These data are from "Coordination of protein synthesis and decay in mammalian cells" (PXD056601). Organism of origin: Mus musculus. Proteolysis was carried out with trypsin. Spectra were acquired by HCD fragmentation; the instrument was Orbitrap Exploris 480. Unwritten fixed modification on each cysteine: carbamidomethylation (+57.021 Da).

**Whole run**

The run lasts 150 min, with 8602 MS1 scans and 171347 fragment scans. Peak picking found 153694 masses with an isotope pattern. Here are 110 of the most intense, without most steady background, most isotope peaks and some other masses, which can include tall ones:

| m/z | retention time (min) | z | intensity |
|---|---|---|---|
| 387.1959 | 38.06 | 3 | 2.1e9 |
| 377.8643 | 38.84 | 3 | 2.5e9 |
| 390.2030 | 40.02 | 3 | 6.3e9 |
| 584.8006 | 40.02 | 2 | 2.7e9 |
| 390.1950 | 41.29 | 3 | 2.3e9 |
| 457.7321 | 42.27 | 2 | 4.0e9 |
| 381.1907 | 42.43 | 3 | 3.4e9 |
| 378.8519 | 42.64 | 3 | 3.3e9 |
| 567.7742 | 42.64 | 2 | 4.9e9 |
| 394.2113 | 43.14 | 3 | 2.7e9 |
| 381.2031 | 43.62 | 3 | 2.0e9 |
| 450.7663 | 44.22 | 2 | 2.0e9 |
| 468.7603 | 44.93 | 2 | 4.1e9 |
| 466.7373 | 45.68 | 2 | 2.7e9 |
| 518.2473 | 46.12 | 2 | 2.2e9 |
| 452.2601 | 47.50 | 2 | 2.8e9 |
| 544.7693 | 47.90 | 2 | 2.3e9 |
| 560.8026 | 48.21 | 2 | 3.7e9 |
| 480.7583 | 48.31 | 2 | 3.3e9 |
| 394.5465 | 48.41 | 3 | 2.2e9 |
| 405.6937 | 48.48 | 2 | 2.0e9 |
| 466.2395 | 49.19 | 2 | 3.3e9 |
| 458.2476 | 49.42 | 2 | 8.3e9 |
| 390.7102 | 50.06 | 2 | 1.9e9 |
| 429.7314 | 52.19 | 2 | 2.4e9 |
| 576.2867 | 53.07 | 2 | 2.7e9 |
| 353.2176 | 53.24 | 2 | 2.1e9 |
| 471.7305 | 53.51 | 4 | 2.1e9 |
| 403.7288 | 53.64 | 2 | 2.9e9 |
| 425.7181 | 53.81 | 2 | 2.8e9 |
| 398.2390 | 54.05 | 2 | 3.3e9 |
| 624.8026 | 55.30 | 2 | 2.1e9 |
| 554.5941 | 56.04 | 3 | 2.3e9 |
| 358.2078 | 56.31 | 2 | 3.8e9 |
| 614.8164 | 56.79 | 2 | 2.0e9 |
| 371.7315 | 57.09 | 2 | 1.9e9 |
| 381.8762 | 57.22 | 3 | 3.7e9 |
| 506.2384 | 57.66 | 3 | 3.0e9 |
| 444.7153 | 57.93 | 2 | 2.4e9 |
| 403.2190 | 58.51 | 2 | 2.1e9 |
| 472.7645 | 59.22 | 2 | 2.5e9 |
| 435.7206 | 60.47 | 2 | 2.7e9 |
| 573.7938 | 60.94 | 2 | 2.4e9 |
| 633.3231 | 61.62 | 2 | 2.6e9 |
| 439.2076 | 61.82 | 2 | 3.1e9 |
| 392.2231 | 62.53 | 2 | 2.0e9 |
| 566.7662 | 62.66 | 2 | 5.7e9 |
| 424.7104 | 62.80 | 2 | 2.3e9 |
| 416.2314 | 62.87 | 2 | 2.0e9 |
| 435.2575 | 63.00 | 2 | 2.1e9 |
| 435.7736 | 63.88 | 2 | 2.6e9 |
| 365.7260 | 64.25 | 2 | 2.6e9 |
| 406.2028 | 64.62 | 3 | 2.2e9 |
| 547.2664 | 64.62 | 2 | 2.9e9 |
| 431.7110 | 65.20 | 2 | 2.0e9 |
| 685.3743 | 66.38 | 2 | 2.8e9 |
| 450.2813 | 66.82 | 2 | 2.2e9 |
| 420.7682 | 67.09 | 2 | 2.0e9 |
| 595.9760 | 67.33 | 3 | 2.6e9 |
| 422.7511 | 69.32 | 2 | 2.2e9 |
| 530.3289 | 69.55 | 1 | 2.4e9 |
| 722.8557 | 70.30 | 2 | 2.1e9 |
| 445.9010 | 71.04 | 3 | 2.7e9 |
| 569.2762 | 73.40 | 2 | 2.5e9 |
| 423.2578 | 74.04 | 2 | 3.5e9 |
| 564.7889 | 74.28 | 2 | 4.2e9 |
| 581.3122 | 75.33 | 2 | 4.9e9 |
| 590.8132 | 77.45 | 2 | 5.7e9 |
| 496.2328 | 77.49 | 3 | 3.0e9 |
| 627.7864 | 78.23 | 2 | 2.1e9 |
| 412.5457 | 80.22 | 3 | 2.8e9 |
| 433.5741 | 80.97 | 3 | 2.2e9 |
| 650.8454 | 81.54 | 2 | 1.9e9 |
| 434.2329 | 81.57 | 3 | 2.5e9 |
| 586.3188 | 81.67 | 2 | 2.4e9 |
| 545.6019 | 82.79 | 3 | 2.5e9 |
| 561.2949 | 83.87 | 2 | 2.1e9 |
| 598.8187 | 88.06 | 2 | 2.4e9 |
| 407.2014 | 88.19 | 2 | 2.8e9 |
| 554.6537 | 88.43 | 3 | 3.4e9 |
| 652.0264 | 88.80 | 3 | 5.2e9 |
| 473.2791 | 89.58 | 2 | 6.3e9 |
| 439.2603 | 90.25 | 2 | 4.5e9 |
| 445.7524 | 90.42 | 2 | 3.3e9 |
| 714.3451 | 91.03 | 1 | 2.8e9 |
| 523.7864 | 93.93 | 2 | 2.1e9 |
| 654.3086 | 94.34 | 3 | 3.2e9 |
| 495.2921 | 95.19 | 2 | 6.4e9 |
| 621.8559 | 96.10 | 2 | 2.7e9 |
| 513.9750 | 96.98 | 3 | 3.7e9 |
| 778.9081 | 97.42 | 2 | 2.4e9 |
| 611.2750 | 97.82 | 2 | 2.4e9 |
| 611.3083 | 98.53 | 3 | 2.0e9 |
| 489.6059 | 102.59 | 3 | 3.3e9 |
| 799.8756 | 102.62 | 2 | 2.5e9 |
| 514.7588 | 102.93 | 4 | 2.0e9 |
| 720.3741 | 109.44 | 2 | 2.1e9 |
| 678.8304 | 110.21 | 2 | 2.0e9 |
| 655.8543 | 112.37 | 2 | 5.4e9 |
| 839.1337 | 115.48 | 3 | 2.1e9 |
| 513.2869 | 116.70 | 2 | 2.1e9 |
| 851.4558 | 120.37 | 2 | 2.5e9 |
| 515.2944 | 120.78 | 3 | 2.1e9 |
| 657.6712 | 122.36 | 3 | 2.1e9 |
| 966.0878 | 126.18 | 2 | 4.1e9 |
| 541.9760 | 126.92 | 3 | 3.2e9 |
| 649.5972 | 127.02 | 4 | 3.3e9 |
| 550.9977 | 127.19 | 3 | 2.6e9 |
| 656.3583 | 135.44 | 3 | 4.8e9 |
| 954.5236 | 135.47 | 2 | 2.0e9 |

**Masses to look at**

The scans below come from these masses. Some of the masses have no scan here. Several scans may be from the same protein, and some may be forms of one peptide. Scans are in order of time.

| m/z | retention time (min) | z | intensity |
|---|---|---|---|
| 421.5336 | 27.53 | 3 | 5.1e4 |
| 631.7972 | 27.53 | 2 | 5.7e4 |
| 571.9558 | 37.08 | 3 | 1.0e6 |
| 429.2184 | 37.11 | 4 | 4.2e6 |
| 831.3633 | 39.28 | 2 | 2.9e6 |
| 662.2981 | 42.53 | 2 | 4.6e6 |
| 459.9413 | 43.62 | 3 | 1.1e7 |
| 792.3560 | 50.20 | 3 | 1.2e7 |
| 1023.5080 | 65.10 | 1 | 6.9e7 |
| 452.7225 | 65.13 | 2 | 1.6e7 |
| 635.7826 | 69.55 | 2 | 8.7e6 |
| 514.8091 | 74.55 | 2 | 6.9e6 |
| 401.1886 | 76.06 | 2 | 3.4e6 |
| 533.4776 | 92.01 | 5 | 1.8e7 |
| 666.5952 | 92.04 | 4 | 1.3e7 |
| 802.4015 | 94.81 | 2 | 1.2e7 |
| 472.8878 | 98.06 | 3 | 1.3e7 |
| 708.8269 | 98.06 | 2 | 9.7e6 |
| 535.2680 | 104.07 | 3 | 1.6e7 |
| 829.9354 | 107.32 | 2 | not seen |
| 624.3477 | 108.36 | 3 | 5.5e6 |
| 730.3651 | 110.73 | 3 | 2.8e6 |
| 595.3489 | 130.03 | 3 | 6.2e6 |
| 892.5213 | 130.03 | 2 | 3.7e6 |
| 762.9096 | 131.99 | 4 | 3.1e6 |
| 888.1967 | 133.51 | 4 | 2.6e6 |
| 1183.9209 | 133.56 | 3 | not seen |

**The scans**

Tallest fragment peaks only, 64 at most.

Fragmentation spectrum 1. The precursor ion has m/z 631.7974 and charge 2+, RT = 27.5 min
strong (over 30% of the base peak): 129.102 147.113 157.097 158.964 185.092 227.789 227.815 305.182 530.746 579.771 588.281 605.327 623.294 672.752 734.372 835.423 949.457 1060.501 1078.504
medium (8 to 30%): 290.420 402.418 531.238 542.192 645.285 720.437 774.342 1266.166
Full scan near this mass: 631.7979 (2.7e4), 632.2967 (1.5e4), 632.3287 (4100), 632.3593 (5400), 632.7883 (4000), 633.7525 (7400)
Assigned peaks:
* 129.102 = y1-H2O
* 147.113 = y1
* 157.097 = a2
* 185.092 = b2
* 305.182 = y3
* 530.746 = y10-H2O++
* 531.238 = y10-NH3++
* 579.771 = y11-NH3++
* 588.281 = y11++
* 605.327 = y6
* 734.372 = y7
* 835.423 = y8
* 949.457 = y9
* 1060.501 = y10-H2O
* 1078.504 = y10
Assignment: SPENTEGKDGTK
Conf.: 99%
Competing matches: none found
From: High mobility group nucleosome-binding domain-containing protein 3 (Hmgn3, Q9DCB1)

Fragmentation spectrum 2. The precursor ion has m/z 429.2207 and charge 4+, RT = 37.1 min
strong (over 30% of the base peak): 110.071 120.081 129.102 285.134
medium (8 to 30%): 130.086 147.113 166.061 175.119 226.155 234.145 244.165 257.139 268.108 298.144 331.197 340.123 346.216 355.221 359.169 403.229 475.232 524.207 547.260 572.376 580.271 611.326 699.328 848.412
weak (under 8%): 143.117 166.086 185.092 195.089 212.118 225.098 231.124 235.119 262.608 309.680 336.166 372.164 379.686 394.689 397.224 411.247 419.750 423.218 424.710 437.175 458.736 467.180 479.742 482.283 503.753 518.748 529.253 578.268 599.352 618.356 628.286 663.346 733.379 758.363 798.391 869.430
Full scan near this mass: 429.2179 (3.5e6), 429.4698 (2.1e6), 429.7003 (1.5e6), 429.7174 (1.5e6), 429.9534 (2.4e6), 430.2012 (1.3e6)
Assigned peaks:
* 110.071 = H immonium
* 129.102 = y1-H2O
* 130.086 = y1-NH3
* 147.113 = y1
* 234.145 = y2
* 298.144 = b5++
* 331.197 = y3
* 336.166 = y9+++
* 423.218 = b7++
* 424.710 = precursor-H2O++++
* 458.736 = b8++
* 503.753 = y9++
* 529.253 = y14+++
* 628.286 = y5
* 699.328 = y6
* 798.391 = y7
* 869.430 = y8
Assignment: KHEEAIHAVACHPSK
Conf.: 90%
Competing matches: none found
From: Striatin-4 (Strn4, P58404)

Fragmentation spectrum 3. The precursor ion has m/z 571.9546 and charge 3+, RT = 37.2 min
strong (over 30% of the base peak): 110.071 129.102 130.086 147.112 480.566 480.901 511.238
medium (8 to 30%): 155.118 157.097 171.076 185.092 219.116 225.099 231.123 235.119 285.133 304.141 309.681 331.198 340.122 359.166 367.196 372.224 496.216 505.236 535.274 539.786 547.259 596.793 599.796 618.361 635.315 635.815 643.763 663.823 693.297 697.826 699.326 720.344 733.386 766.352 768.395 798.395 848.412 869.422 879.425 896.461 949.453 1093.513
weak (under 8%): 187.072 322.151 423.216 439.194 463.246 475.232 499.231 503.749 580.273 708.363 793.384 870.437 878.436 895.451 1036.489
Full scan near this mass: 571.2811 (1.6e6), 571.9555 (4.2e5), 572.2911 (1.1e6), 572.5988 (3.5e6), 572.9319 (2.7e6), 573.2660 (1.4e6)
Same neutral mass as scan 2, at another charge and at about the same time. Shared peaks include scan 2's b7++, y1, y3, y6, y7, y8 and y9++.
Assigned peaks:
* 110.071 = H immonium
* 129.102 = y1-H2O
* 130.086 = y1-NH3
* 147.112 = y1
* 157.097 = y3-H2O++
* 331.198 = y3
* 423.216 = b7++
* 503.749 = y9++
* 535.274 = b10-NH3++
* 699.326 = y6
* 708.363 = b6
* 793.384 = y14++
* 798.395 = y7
* 869.422 = y8
Assignment: KHEEAIHAVACHPSK
Conf.: 99%
Competing matches: none found
From: Striatin-4 (Strn4, P58404)
Probable second peptide in the scan: SPHSDVGSTDDDRTVK/3 at m/z 572.60, with b2 185.092, b3 322.151, y5 618.361, y6 733.386, y7 848.412, y8 949.453, y9 1036.489, y10 1093.513

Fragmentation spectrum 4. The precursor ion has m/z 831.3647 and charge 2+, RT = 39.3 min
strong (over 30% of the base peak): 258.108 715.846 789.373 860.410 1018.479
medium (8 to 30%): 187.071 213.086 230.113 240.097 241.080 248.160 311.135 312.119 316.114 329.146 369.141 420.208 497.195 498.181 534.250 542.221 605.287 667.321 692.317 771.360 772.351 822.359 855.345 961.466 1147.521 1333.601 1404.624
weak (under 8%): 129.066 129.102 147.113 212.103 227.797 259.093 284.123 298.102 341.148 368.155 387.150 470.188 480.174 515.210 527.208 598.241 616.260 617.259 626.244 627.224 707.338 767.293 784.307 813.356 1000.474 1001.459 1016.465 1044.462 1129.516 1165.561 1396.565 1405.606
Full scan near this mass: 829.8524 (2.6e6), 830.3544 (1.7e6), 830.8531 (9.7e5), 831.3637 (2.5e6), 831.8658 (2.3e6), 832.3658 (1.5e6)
Assigned peaks:
* 129.066 = int(AG)
* 129.102 = y1-H2O
* 147.113 = y1
* 187.071 = int(GE)
* 230.113 = a2
* 240.097 = b2-H2O
* 241.080 = b2-NH3
* 248.160 = y2
* 258.108 = b2
* 259.093 = int(EE)
* 298.102 = int(GEE-H2O)
* 311.135 = b3-H2O
* 312.119 = b3-NH3
* 316.114 = int(GEE)
* 329.146 = b3
* 368.155 = b4-H2O
* 369.141 = b4-NH3
* 387.150 = int(EAGE)
* 420.208 = y4
* 497.195 = b5-H2O
* 498.181 = b5-NH3
* 515.210 = b5
* 534.250 = y5
* 542.221 = int(PSANGD)
* 605.287 = y6
* 626.244 = b6-H2O
* 627.224 = b6-NH3
* 692.317 = y7
* 771.360 = y8-H2O
* 772.351 = y8-NH3
* 784.307 = b8-H2O
* 789.373 = y8
* 822.359 = precursor-H2O++
* 855.345 = b9-H2O
* 860.410 = y9
* 961.466 = y10
* 1000.474 = y11-H2O
* 1001.459 = y11-NH3
* 1018.479 = y11
* 1129.516 = y12-H2O
* 1147.521 = y12
* 1396.565 = b15-H2O
* 1404.624 = y15
Assignment: QEAGEEGTAPSANGDTK
Conf.: 99%
Competing matches: none found
From: High mobility group nucleosome-binding domain-containing protein 3 (Hmgn3, Q9DCB1)

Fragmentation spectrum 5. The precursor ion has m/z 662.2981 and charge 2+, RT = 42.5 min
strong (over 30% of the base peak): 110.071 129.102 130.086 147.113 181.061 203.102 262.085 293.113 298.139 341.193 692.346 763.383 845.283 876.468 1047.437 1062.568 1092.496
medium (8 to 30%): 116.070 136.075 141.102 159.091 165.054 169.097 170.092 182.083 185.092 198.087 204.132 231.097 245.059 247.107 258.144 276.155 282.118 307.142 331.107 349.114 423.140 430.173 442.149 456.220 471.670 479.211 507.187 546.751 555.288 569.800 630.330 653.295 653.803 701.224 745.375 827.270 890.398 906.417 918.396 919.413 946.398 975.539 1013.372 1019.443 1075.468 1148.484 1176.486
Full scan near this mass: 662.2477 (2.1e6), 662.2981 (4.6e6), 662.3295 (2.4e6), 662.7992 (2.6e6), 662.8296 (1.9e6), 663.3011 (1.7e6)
Assigned peaks:
* 129.102 = y1-H2O
* 130.086 = y1-NH3
* 147.113 = y1
* 159.091 = W immonium
* 203.102 = a2
* 231.097 = b2
* 258.144 = y2-H2O
* 276.155 = y2
* 546.751 = y8++
* 890.398 = a7
* 906.417 = y7
* 918.396 = b7
* 1019.443 = a8
* 1047.437 = b8
* 1075.468 = y8-NH3
* 1092.496 = y8
* 1148.484 = a9
* 1176.486 = b9
Assignment: TEWSREEEEK isolated at M+1
Conf.: 80%
Competing matches: none found
From: Cell division cycle 5-like protein (Cdc5l, Q6A068), if the peptide is right

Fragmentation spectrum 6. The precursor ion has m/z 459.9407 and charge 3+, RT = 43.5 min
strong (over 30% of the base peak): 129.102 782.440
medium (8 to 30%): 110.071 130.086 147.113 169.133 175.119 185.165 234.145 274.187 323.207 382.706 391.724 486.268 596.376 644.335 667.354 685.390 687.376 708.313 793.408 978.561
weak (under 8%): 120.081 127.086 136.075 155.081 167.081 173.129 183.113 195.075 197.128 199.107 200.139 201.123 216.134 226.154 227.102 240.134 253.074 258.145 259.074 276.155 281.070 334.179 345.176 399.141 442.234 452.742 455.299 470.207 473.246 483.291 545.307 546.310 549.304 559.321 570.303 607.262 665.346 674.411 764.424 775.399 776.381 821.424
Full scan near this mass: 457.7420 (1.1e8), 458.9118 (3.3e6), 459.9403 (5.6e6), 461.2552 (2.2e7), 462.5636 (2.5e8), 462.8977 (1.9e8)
Assigned peaks:
* 129.102 = y1-H2O
* 130.086 = y1-NH3
* 147.113 = y1
* 173.129 = a2
* 183.113 = b2-H2O
* 201.123 = b2
* 216.134 = y2-H2O
* 234.145 = y2
* 323.207 = int(PPK)
* 345.176 = y3-H2O
* 391.724 = y7++
* 442.234 = y4-H2O
* 549.304 = int(PPKPE)
* 596.376 = b6
* 685.390 = y6
* 764.424 = y7-H2O
* 782.440 = y7
* 978.561 = y9
Assignment: LSAKPVPPKPESK
Conf.: 99%
Competing matches: none found
From: High mobility group nucleosome-binding domain-containing protein 3 (Hmgn3, Q9DCB1)

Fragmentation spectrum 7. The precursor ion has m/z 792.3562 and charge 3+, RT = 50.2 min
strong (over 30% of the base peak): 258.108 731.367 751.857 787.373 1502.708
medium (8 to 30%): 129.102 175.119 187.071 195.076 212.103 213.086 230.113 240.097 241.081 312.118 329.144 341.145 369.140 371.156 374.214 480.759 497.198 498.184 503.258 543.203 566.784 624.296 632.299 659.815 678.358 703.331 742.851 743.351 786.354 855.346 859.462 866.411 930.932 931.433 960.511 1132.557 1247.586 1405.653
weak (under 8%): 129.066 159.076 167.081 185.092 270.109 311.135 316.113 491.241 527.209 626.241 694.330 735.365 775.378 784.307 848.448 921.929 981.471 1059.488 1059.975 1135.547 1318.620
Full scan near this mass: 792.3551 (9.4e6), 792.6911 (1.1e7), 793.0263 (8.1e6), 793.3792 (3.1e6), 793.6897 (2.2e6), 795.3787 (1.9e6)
Against scan 4, the neutral mass is about 713.33 Da heavier. Shared peaks include that scan's b2 and b3. Moved by the same mass: that scan's y5 to 1247.586 (y11 here), y6 to 1318.620 (y12 here), y7 to 1405.653 (y13 here), y8 to 1502.708 (y14 here).
Assigned peaks:
* 129.066 = int(AG)
* 159.076 = int(GT)
* 167.081 = int(PS-H2O)
* 175.119 = y1
* 185.092 = int(PS)
* 187.071 = int(GE)
* 230.113 = a2
* 240.097 = b2-H2O
* 241.081 = b2-NH3
* 258.108 = b2
* 311.135 = b3-H2O
* 312.118 = b3-NH3
* 316.113 = int(GEE)
* 329.144 = b3
* 369.140 = b4-NH3
* 371.156 = int(PSAN[Deamidated])
* 374.214 = y3
* 480.759 = y8++
* 497.198 = b5-H2O
* 498.184 = b5-NH3
* 503.258 = y4
* 543.203 = int(PSAN[Deamidated]GD)
* 566.784 = y10++
* 624.296 = y11++
* 626.241 = b6-H2O
* 632.299 = y5
* 659.815 = y12++
* 694.330 = y13-H2O++
* 703.331 = y13++
* 731.367 = y6
* 742.851 = y14-H2O++
* 743.351 = y14-NH3++
* 751.857 = y14++
* 784.307 = b8-H2O
* 786.354 = precursor-H2O+++
* 787.373 = y15++
* 855.346 = b9-H2O
* 859.462 = y7
* 866.411 = y17++
* 921.929 = y18-H2O++
* 930.932 = y18++
* 931.433 = y18++ 13C
* 960.511 = y8
* 1059.488 = y21++
* 1132.557 = y10
* 1247.586 = y11
* 1318.620 = y12
* 1405.653 = y13
* 1502.708 = y14
Assignment: QEAGEEGTAPSAN[Deamidated]GDTKVEEAQR
Conf.: 99%
Competing matches: none found
From: High mobility group nucleosome-binding domain-containing protein 3 (Hmgn3, Q9DCB1)

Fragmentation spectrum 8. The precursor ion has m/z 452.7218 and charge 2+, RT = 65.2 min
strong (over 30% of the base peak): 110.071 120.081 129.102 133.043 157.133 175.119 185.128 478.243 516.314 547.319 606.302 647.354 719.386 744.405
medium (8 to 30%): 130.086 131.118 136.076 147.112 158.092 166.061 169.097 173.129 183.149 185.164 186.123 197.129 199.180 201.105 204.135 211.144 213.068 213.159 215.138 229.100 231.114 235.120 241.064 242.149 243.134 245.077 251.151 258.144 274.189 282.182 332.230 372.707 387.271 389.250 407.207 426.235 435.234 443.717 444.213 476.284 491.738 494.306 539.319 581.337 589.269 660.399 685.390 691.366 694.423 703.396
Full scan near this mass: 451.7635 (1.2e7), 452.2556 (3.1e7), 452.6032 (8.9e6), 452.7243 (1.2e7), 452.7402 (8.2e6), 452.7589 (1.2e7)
Assigned peaks:
* 133.043 = a1
* 158.092 = y1-NH3
* 175.119 = y1
* 274.189 = y2
* 372.707 = y6++
* 387.271 = y3
* 443.717 = precursor-H2O++
* 444.213 = precursor-NH3++
* 516.314 = y4
* 647.354 = y5
* 744.405 = y6
Assignment: CPMELVR
Conf.: 99%
Competing matches: none found
From: Signal transducer and activator of transcription 5B (Stat5b, P42232) (or a close relative)
Probable second peptide in the scan: KEPALLELEGKK/3 at m/z 452.27, with y1 147.112, b2 258.144, y3 332.230, b4 426.235, b5 539.319, y6 703.396

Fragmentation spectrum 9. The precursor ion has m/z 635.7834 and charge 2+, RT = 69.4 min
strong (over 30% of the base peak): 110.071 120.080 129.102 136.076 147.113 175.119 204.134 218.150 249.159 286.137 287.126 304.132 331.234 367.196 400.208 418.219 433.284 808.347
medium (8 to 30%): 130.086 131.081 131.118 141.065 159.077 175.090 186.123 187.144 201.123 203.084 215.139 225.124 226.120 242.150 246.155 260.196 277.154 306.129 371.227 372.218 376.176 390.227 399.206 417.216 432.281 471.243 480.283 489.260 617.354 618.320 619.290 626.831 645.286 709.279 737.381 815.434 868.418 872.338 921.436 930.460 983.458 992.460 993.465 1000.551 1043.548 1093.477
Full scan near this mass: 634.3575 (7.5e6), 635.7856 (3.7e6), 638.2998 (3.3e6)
Assigned peaks:
* 129.102 = y1-H2O
* 130.086 = y1-NH3
* 131.081 = a2
* 136.076 = Y immonium
* 141.065 = b2-H2O
* 147.113 = y1
* 159.077 = b2
* 186.123 = y2-H2O
* 204.134 = y2
* 367.196 = y3
* 480.283 = y4
* 737.381 = y6
* 868.418 = y7
* 983.458 = y8
Assignment: GTEDMEQLYGK
Conf.: 99%
Competing matches: none found
From: tRNA-splicing endonuclease subunit Sen2 (Tsen2, Q6P7W5)

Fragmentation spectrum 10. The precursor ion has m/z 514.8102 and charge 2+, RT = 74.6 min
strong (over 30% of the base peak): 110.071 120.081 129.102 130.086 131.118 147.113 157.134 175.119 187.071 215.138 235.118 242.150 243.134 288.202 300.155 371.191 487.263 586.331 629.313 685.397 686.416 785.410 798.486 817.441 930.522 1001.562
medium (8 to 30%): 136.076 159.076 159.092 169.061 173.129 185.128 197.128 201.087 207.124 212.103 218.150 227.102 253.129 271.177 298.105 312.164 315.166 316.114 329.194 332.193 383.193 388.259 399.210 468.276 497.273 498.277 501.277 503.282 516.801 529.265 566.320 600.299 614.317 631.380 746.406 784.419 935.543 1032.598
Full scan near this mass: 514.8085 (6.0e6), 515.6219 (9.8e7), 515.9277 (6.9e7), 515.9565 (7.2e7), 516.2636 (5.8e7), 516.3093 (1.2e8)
Assigned peaks:
* 129.102 = y1-H2O
* 130.086 = y1-NH3
* 147.113 = y1
* 212.103 = b2-H2O
* 315.166 = y3-NH3
* 332.193 = y3
* 383.193 = b4-NH3
* 566.320 = b6-H2O
* 686.416 = y7
Assignment: QTIGLALQGK
Conf.: 50%
Competing matches: none found
From: Probable ATP-dependent RNA helicase DDX10 (Ddx10, Q80Y44), if the peptide is right
Probable second peptide in the scan: LEGELALADKDVAAK/3 at m/z 514.95, with y2 218.150, b2 243.134, b3 300.155, y4 388.259, y5 503.282, y6 631.380, y7 746.406, y8 817.441, y9 930.522, y10 1001.562

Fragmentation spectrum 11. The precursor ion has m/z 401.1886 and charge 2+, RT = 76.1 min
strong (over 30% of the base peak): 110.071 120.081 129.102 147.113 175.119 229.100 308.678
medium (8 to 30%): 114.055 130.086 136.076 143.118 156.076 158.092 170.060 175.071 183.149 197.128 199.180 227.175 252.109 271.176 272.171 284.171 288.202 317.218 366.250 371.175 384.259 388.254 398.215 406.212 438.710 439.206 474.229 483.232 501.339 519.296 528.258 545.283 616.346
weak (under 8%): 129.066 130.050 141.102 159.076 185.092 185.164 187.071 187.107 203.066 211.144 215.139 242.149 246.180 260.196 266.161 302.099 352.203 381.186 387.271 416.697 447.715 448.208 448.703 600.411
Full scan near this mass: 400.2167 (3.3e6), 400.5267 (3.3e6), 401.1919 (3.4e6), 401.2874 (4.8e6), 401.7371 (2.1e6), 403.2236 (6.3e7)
Assigned peaks: -
Assignment: unidentified

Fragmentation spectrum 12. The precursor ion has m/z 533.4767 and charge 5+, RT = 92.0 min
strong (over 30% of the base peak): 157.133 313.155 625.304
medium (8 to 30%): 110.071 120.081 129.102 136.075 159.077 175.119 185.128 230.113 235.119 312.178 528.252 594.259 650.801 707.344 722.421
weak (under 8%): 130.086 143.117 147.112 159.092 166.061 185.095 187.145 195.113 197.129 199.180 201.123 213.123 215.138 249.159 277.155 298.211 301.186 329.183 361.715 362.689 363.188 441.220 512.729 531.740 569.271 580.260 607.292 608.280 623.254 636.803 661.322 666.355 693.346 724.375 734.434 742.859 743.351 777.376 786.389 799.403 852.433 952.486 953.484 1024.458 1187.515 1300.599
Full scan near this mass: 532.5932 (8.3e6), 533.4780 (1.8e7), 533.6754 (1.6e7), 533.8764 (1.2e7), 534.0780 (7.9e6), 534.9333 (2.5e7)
Assigned peaks:
* 110.071 = H immonium
* 136.075 = Y immonium
* 157.133 = a2
* 159.077 = int(TG)
* 175.119 = y1
* 185.128 = b2
* 187.145 = int(LT-CO)
* 197.129 = int(VP)
* 215.138 = int(LT)
* 230.113 = int(TGA)
* 235.119 = int(PH)
* 249.159 = int(LY-CO)
* 277.155 = int(LY)
* 298.211 = b3
* 312.178 = y2
* 313.155 = y5++
* 329.183 = int(TGAV)
* 362.689 = y6++
* 441.220 = y3
* 528.252 = y4
* 607.292 = y5-H2O
* 608.280 = y5-NH3
* 625.304 = y5
* 661.322 = b12++
* 707.344 = y6-NH3
* 724.375 = y6
* 742.859 = b13++
* 799.403 = b14++
* 852.433 = y8
* 953.484 = y9
Assignment: ALIPHCSEGKDLYILTGAVPSEHR
Conf.: 99%
Competing matches: none found
From: Endonuclease domain-containing 1 protein (Endod1, Q8C522)

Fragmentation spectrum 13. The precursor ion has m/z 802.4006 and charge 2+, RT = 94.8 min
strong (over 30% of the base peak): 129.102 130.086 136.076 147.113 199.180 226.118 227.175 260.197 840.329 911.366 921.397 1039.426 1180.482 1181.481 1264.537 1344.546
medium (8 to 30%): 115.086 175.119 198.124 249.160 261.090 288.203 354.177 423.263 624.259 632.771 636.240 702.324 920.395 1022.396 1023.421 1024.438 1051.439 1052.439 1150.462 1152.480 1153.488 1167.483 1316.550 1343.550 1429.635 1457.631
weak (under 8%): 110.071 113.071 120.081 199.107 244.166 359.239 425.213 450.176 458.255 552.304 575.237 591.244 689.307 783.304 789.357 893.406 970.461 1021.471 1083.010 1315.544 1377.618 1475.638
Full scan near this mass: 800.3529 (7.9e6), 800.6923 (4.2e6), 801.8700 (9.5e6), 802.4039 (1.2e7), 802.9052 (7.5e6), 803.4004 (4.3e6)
Assigned peaks:
* 120.081 = F immonium
* 175.119 = y1
* 199.180 = a2
* 227.175 = b2
* 354.177 = int(PQQ)
* 425.213 = int(PQQA)
* 450.176 = y3
* 575.237 = y10-H2O++
* 624.259 = y11-NH3++
* 632.771 = y11++
* 636.240 = y5
* 689.307 = y12++
* 783.304 = y6
* 840.329 = y7
* 911.366 = y8
* 1022.396 = y9-NH3
* 1039.426 = y9
* 1150.462 = y10-NH3
* 1167.483 = y10
* 1264.537 = y11
* 1377.618 = y12
Assignment: LLLPQQAGFGECDR
Conf.: 99%
Competing matches: none found
From: Endonuclease domain-containing 1 protein (Endod1, Q8C522)
Probable second peptide in the scan: GMLREDSMMEYLK/2 at m/z 801.87, with y1 147.113, y2 260.197, y3 423.263, b4 458.255, y4 552.304, b6 702.324, b7 789.357, b8 920.395, b9 1051.439, b10 1180.482, b11 1343.550

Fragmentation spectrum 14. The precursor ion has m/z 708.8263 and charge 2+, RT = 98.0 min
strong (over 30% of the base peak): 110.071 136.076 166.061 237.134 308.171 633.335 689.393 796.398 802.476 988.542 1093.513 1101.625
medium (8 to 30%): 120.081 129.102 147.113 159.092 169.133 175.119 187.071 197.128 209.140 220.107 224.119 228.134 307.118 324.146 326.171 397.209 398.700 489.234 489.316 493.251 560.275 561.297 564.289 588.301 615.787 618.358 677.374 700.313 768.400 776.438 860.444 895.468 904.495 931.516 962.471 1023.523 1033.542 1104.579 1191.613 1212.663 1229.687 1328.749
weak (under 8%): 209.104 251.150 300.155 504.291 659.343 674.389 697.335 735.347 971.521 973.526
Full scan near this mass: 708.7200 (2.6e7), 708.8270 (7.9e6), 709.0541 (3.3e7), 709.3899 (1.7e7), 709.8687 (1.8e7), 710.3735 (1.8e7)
Assigned peaks:
* 110.071 = H immonium
* 159.092 = W immonium
* 175.119 = y1
* 324.146 = b2
* 615.787 = y10++
* 700.313 = precursor-NH3++
* 735.347 = y6
* 962.471 = y8
* 1093.513 = y9
Assignment: WHMNLNSLMDR
Conf.: 99%
Competing matches: none found
From: Endonuclease domain-containing 1 protein (Endod1, Q8C522)

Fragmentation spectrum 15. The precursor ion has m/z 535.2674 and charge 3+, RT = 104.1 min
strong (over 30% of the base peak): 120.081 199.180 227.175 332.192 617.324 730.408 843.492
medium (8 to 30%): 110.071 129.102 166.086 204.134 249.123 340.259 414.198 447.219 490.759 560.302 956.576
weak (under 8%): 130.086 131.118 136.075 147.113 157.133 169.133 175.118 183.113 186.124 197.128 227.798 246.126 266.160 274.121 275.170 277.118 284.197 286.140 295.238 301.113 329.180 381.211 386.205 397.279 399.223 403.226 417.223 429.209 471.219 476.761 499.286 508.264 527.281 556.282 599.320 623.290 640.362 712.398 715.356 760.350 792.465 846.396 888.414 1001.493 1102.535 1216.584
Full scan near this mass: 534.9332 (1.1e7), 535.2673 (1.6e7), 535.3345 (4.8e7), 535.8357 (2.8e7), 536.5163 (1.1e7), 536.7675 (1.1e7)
Assigned peaks:
* 110.071 = H immonium
* 120.081 = F immonium
* 175.118 = y1
* 246.126 = a2
* 274.121 = b2
* 490.759 = b8++
* 508.264 = y3
* 623.290 = y4
* 760.350 = y5
* 888.414 = y6
* 1001.493 = y7
* 1102.535 = y8
* 1216.584 = y9
Assignment: ICLNTLQHDWFR isolated at M+1
Conf.: 90%
Competing matches: none found
From: KN motif and ankyrin repeat domains 1 (Kank1, E9Q238)

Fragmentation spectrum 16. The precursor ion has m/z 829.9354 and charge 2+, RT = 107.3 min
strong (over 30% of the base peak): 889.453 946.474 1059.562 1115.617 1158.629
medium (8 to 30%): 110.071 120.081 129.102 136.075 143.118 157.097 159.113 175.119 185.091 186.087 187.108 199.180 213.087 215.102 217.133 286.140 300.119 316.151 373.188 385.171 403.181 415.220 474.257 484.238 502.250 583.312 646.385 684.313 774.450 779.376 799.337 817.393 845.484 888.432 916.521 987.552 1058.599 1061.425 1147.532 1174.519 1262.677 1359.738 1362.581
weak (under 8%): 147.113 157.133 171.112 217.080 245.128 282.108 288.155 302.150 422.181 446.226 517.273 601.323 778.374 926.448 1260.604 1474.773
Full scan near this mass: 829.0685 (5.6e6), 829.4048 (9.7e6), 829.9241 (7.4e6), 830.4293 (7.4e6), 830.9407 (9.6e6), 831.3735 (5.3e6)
Assigned peaks:
* 120.081 = F immonium
* 157.097 = a2
* 175.119 = y1
* 185.091 = b2
* 282.108 = b3-H2O
* 288.155 = int(SLS)
* 300.119 = b3
* 302.150 = int(PFG)
* 373.188 = int(PFGA)
* 646.385 = y6
* 774.450 = y7
* 845.484 = y8
* 916.521 = y9
* 987.552 = y10
* 1058.599 = y11
* 1115.617 = y12
* 1262.677 = y13
* 1359.738 = y14
* 1474.773 = y15
Assignment: SPDPFGAAAAQSLSLAR
Conf.: 90%
Competing matches: none found
From: TSC22 domain family protein 4 (Tsc22d4, Q9EQN3)
Probable second peptide in the scan: AVQGMLDFDYVCSR/2 at m/z 830.87, with b2 171.112, y3 422.181, y5 684.313, y6 799.337, y9 1174.519, y11 1362.581

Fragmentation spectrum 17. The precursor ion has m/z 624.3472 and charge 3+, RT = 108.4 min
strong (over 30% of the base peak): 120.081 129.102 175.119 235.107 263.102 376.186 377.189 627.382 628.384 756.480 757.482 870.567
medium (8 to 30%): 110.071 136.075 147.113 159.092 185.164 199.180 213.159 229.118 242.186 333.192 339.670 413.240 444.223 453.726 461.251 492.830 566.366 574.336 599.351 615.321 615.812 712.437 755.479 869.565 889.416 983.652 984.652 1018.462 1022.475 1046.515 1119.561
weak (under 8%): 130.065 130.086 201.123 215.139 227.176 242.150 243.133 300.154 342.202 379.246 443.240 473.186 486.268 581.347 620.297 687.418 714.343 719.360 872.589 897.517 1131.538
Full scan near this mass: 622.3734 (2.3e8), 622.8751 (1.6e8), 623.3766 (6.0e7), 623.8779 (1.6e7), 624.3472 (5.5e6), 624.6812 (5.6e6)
Assigned peaks:
* 120.081 = b2-H2O++
* 129.102 = y1-H2O
* 130.086 = y1-NH3
* 147.113 = y1
* 159.092 = W immonium
* 333.192 = y2
* 443.240 = y3-H2O
* 444.223 = y3-NH3
* 461.251 = y3
* 486.268 = b4
* 574.336 = y4
* 581.347 = b5-H2O
* 599.351 = b5
* 687.418 = y5
* 712.437 = b6
* 1046.515 = y8
Assignment: KQQTIILDDELIQWK
Conf.: 90%
Competing matches: none found
From: Signal transducer and activator of transcription 5B (Stat5b, P42232) (or a close relative)

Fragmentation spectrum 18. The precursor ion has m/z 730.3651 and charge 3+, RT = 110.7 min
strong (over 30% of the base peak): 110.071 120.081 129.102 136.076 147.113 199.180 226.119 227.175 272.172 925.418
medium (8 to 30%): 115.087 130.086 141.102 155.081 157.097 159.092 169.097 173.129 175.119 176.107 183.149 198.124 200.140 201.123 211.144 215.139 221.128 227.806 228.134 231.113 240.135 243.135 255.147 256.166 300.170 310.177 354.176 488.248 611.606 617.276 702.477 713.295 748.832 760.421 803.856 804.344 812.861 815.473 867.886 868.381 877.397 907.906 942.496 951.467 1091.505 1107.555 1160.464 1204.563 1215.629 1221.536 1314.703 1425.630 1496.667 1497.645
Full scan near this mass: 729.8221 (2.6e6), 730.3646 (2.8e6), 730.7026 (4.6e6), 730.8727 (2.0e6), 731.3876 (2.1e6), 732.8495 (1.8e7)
Relative to scan 13, the neutral mass is about 585.29 Da heavier. Recurring here: that scan's b2. Moved by the same mass, divided by the ion's charge: scan 13's y1 to 760.421 (y5 here), y5 to 1221.536 (y9 here), y7 to 1425.630 (y11 here), y8 to 1496.667 (y12 here), y11++ to 925.418 (y15++ here).
Assigned peaks:
* 120.081 = F immonium
* 129.102 = y1-H2O
* 130.086 = y1-NH3
* 136.076 = Y immonium
* 147.113 = y1
* 183.149 = int(LP-CO)
* 198.124 = int(PQ-CO)
* 199.180 = a2
* 211.144 = int(LP)
* 226.119 = int(PQ)
* 227.175 = b2
* 310.177 = y2
* 354.176 = int(PQQ)
* 748.832 = y12++
* 760.421 = y5
* 803.856 = y13-H2O++
* 804.344 = y13-NH3++
* 812.861 = y13++
* 867.886 = y14-H2O++
* 868.381 = y14-NH3++
* 925.418 = y15++
* 1221.536 = y9
* 1425.630 = y11
* 1496.667 = y12
Assignment: LLLPQQAGFGECDRFFYK
Conf.: 99%
Competing matches: none found
From: Endonuclease domain-containing 1 protein (Endod1, Q8C522)

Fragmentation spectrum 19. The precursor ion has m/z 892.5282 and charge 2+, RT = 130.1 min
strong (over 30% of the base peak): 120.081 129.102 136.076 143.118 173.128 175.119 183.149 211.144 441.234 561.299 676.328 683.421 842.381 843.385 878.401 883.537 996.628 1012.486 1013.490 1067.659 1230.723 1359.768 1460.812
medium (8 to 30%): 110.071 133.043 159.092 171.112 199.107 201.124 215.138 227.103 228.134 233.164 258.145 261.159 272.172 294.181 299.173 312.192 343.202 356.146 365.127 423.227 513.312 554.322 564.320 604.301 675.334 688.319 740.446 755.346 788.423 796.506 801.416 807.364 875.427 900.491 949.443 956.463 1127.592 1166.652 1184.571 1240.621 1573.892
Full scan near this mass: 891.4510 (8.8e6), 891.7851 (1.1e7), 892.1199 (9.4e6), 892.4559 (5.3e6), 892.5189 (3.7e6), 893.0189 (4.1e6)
Assigned peaks:
* 136.076 = Y immonium
* 173.128 = int(LS-CO)
* 175.119 = y1
* 183.149 = a2
* 201.124 = int(LS)
* 211.144 = b2
* 215.138 = int(IT)
* 258.145 = int(SLG)
* 272.172 = y2
* 294.181 = int(PIT-H2O)
* 312.192 = int(PIT)
* 441.234 = int(PITE)
* 513.312 = y5
* 554.322 = b5
* 604.301 = int(PITEY)
* 675.334 = int(PITEYA)
* 683.421 = y7
* 788.423 = b7
* 796.506 = y8
* 883.537 = y9
* 996.628 = y10
* 1067.659 = y11
* 1230.723 = y12
* 1359.768 = y13
* 1460.812 = y14
* 1573.892 = y15
Assignment: LPITEYALSLGLAVAPR
Conf.: 90%
Competing matches: none found
From: Probable ATP-dependent RNA helicase DDX10 (Ddx10, Q80Y44)
Probable second peptide in the scan: AVDWIFSHIDDLDAEAAMDISEGR/3 at m/z 892.74, with b2 171.112, y5 561.299, y6 676.328, y7 807.364, y8 878.401, y9 949.443, b8 956.463, b10 1184.571

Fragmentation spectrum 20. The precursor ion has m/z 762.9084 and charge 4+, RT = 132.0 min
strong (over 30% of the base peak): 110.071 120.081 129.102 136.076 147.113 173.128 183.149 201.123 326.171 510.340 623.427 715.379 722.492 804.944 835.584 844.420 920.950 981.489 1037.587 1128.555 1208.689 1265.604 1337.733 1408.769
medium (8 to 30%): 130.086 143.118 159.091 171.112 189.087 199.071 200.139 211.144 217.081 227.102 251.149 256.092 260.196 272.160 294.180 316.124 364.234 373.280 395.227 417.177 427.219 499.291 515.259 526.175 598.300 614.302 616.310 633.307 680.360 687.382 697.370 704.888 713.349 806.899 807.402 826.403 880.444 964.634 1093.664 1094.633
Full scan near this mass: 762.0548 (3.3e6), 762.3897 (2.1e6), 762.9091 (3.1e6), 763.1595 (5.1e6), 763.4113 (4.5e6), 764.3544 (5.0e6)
Assigned peaks:
* 110.071 = H immonium
* 129.102 = y1-H2O
* 130.086 = y1-NH3
* 143.118 = int(GL-CO)
* 147.113 = y1
* 159.091 = W immonium
* 171.112 = int(GL)
* 173.128 = int(TV-CO)
* 183.149 = int(PL-CO)
* 200.139 = b2
* 201.123 = int(TV)
* 211.144 = int(PL)
* 227.102 = int(EP)
* 251.149 = int(LH)
* 260.196 = y2
* 272.160 = int(TGL)
* 326.171 = int(VEP)
* 364.234 = int(LHL)
* 373.280 = y3
* 417.177 = int(WET)
* 427.219 = int(TVEP)
* 510.340 = y4
* 515.259 = b4
* 598.300 = b5-H2O
* 616.310 = b5
* 623.427 = y5
* 687.382 = a6
* 697.370 = b6-H2O
* 704.888 = y12++
* 715.379 = b6
* 722.492 = y6
* 804.944 = y14++
* 826.403 = b7-H2O
* 835.584 = y7
* 844.420 = b7
* 1093.664 = y9
* 1208.689 = y10
* 1337.733 = y11
* 1408.769 = y12
Assignment: AKWETVEPLDTGLSLAEDEELVLHLLK
Conf.: 99%
Competing matches: none found
From: Probable ATP-dependent RNA helicase DDX10 (Ddx10, Q80Y44)
Probable second peptide in the scan: ESDDPMAYIHFTAEGEVTFK/3 at m/z 763.01, with b2 217.081, y2 294.180, y3 395.227, y6 680.360, y8 880.444, y9 981.489, y10 1128.555

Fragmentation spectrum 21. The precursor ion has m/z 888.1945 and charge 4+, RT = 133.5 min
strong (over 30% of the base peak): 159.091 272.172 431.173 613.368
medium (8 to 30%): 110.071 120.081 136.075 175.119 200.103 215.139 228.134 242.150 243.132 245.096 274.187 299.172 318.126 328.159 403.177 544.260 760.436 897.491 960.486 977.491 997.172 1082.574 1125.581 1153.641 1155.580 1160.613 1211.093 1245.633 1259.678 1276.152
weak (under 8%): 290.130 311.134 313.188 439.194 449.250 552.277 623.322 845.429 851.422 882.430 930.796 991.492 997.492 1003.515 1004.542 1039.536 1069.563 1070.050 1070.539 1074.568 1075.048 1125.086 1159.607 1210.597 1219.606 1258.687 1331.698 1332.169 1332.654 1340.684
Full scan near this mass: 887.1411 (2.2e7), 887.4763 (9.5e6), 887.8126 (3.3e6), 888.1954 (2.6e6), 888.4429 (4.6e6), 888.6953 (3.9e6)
Assigned peaks:
* 110.071 = H immonium
* 120.081 = F immonium
* 136.075 = Y immonium
* 159.091 = W immonium
* 175.119 = y1
* 200.103 = int(QA)
* 215.139 = int(IE-CO)
* 242.150 = int(IQ)
* 243.132 = int(IE)
* 245.096 = b2
* 274.187 = y2
* 290.130 = int(MW-CO)
* 299.172 = int(LQG)
* 313.188 = int(IQA)
* 318.126 = int(MW)
* 328.159 = int(QAQ)
* 403.177 = a3
* 431.173 = b3
* 449.250 = y7++
* 544.260 = b4
* 613.368 = y5
* 623.322 = y10++
* 760.436 = y6
* 897.491 = y7
* 977.491 = y16++
* 1069.563 = y18++
* 1082.574 = y9
* 1155.580 = y20++
* 1210.597 = y21-H2O++
* 1211.093 = y21-NH3++
* 1219.606 = y21++
* 1245.633 = y10
* 1276.152 = y22++
Assignment: [Acetyl]-AMWIQAQQLQGDALHQMQALYGQHFPIEVR
Conf.: 99%
Competing matches: none found
From: Signal transducer and activator of transcription 5B (Stat5b, P42232)

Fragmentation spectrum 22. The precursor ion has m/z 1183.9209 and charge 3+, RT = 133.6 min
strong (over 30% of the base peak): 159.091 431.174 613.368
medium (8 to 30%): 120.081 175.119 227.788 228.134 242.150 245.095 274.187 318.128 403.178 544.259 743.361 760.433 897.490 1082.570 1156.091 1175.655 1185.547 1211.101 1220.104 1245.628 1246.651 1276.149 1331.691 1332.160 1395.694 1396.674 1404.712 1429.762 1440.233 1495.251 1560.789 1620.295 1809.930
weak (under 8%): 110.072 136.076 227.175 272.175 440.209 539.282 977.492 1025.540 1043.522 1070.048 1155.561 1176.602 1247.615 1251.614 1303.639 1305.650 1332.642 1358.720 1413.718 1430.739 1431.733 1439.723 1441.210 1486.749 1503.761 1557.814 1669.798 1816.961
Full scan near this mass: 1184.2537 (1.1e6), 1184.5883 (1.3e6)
The same neutral mass as scan 21, at another charge and at about the same time. Shared peaks include scan 21's y5, y6, y7, y9, y10, y16++, y20++ and y22++.
Assigned peaks:
* 110.072 = H immonium
* 120.081 = F immonium
* 136.076 = Y immonium
* 159.091 = W immonium
* 175.119 = y1
* 242.150 = int(IQ)
* 245.095 = b2
* 274.187 = y2
* 318.128 = int(MW)
* 403.178 = a3
* 431.174 = b3
* 544.259 = b4
* 613.368 = y5
* 743.361 = b6
* 760.433 = y6
* 897.490 = y7
* 977.492 = y16++
* 1025.540 = y8
* 1082.570 = y9
* 1155.561 = y20++
* 1211.101 = y21-NH3++
* 1245.628 = y10
* 1276.149 = y22++
* 1358.720 = y11
* 1395.694 = y24-NH3++
* 1429.762 = y12
* 1439.723 = y25++
* 1440.233 = y25++ 13C
* 1495.251 = y26-NH3++
* 1503.761 = y26++
* 1557.814 = y13
Assignment: [Acetyl]-AMWIQAQQLQGDALHQMQALYGQHFPIEVR
Conf.: 99%
Competing matches: none found
From: Signal transducer and activator of transcription 5B (Stat5b, P42232)

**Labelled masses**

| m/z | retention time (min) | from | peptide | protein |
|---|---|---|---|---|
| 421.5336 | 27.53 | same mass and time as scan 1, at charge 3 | SPENTEGKDGTK | Hmgn3 |
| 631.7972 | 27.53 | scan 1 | SPENTEGKDGTK | Hmgn3 |
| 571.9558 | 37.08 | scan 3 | KHEEAIHAVACHPSK | Strn4 |
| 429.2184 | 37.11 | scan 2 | KHEEAIHAVACHPSK | Strn4 |
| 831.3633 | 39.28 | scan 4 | QEAGEEGTAPSANGDTK | Hmgn3 |
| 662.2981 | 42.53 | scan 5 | TEWSREEEEK isolated at M+1 (uncertain) | Cdc5l, if the peptide is right |
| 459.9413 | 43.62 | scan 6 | LSAKPVPPKPESK | Hmgn3 |
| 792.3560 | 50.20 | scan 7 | QEAGEEGTAPSAN[Deamidated]GDTKVEEAQR | Hmgn3 |
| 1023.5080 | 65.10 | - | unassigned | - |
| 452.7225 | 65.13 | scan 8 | CPMELVR | Stat5b (or a close relative) |
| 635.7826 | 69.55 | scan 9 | GTEDMEQLYGK | Tsen2 |
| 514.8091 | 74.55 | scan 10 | QTIGLALQGK (uncertain) | Ddx10, if the peptide is right |
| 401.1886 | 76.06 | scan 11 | unassigned | - |
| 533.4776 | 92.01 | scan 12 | ALIPHCSEGKDLYILTGAVPSEHR | Endod1 |
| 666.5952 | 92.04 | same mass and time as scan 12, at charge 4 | ALIPHCSEGKDLYILTGAVPSEHR | Endod1 |
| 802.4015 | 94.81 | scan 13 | LLLPQQAGFGECDR | Endod1 |
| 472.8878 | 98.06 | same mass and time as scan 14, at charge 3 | WHMNLNSLMDR | Endod1 |
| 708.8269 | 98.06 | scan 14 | WHMNLNSLMDR | Endod1 |
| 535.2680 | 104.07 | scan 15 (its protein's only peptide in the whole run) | ICLNTLQHDWFR isolated at M+1 | Kank1 (rests on one peptide) |
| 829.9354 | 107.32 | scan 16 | SPDPFGAAAAQSLSLAR | Tsc22d4 |
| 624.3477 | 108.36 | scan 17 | KQQTIILDDELIQWK | Stat5b (or a close relative) |
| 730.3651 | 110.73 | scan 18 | LLLPQQAGFGECDRFFYK | Endod1 |
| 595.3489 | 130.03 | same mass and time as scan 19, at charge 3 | LPITEYALSLGLAVAPR | Ddx10 |
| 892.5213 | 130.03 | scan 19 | LPITEYALSLGLAVAPR | Ddx10 |
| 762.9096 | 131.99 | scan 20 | AKWETVEPLDTGLSLAEDEELVLHLLK | Ddx10 |
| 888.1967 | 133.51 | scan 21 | [Acetyl]-AMWIQAQQLQGDALHQMQALYGQHFPIEVR | Stat5b |
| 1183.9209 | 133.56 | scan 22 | [Acetyl]-AMWIQAQQLQGDALHQMQALYGQHFPIEVR | Stat5b |

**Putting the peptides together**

- Scans 1, 4, 6 and 7: 4 peptides of High mobility group nucleosome-binding domain-containing protein 3 (Hmgn3, Q9DCB1). These scans cover residues 6-17, 30-42 and 68-90 of its 99 residues.
- Scans 8, 17, 21 and 22: 3 peptides of Signal transducer and activator of transcription 5B (Stat5b, P42232). These scans cover residues 2-31, 101-107 and 242-256 of its 786 residues. 2 of the peptides could also come from a close relative.
- Scans 12, 13, 14 and 18: 4 peptides of Endonuclease domain-containing 1 protein (Endod1, Q8C522). These scans cover residues 23-40 and 174-208 of its 501 residues.
- Scans 19 and 20: 2 peptides of Probable ATP-dependent RNA helicase DDX10 (Ddx10, Q80Y44). These scans cover residues 494-510 and 846-872 of its 875 residues. Scan 10 may belong here too.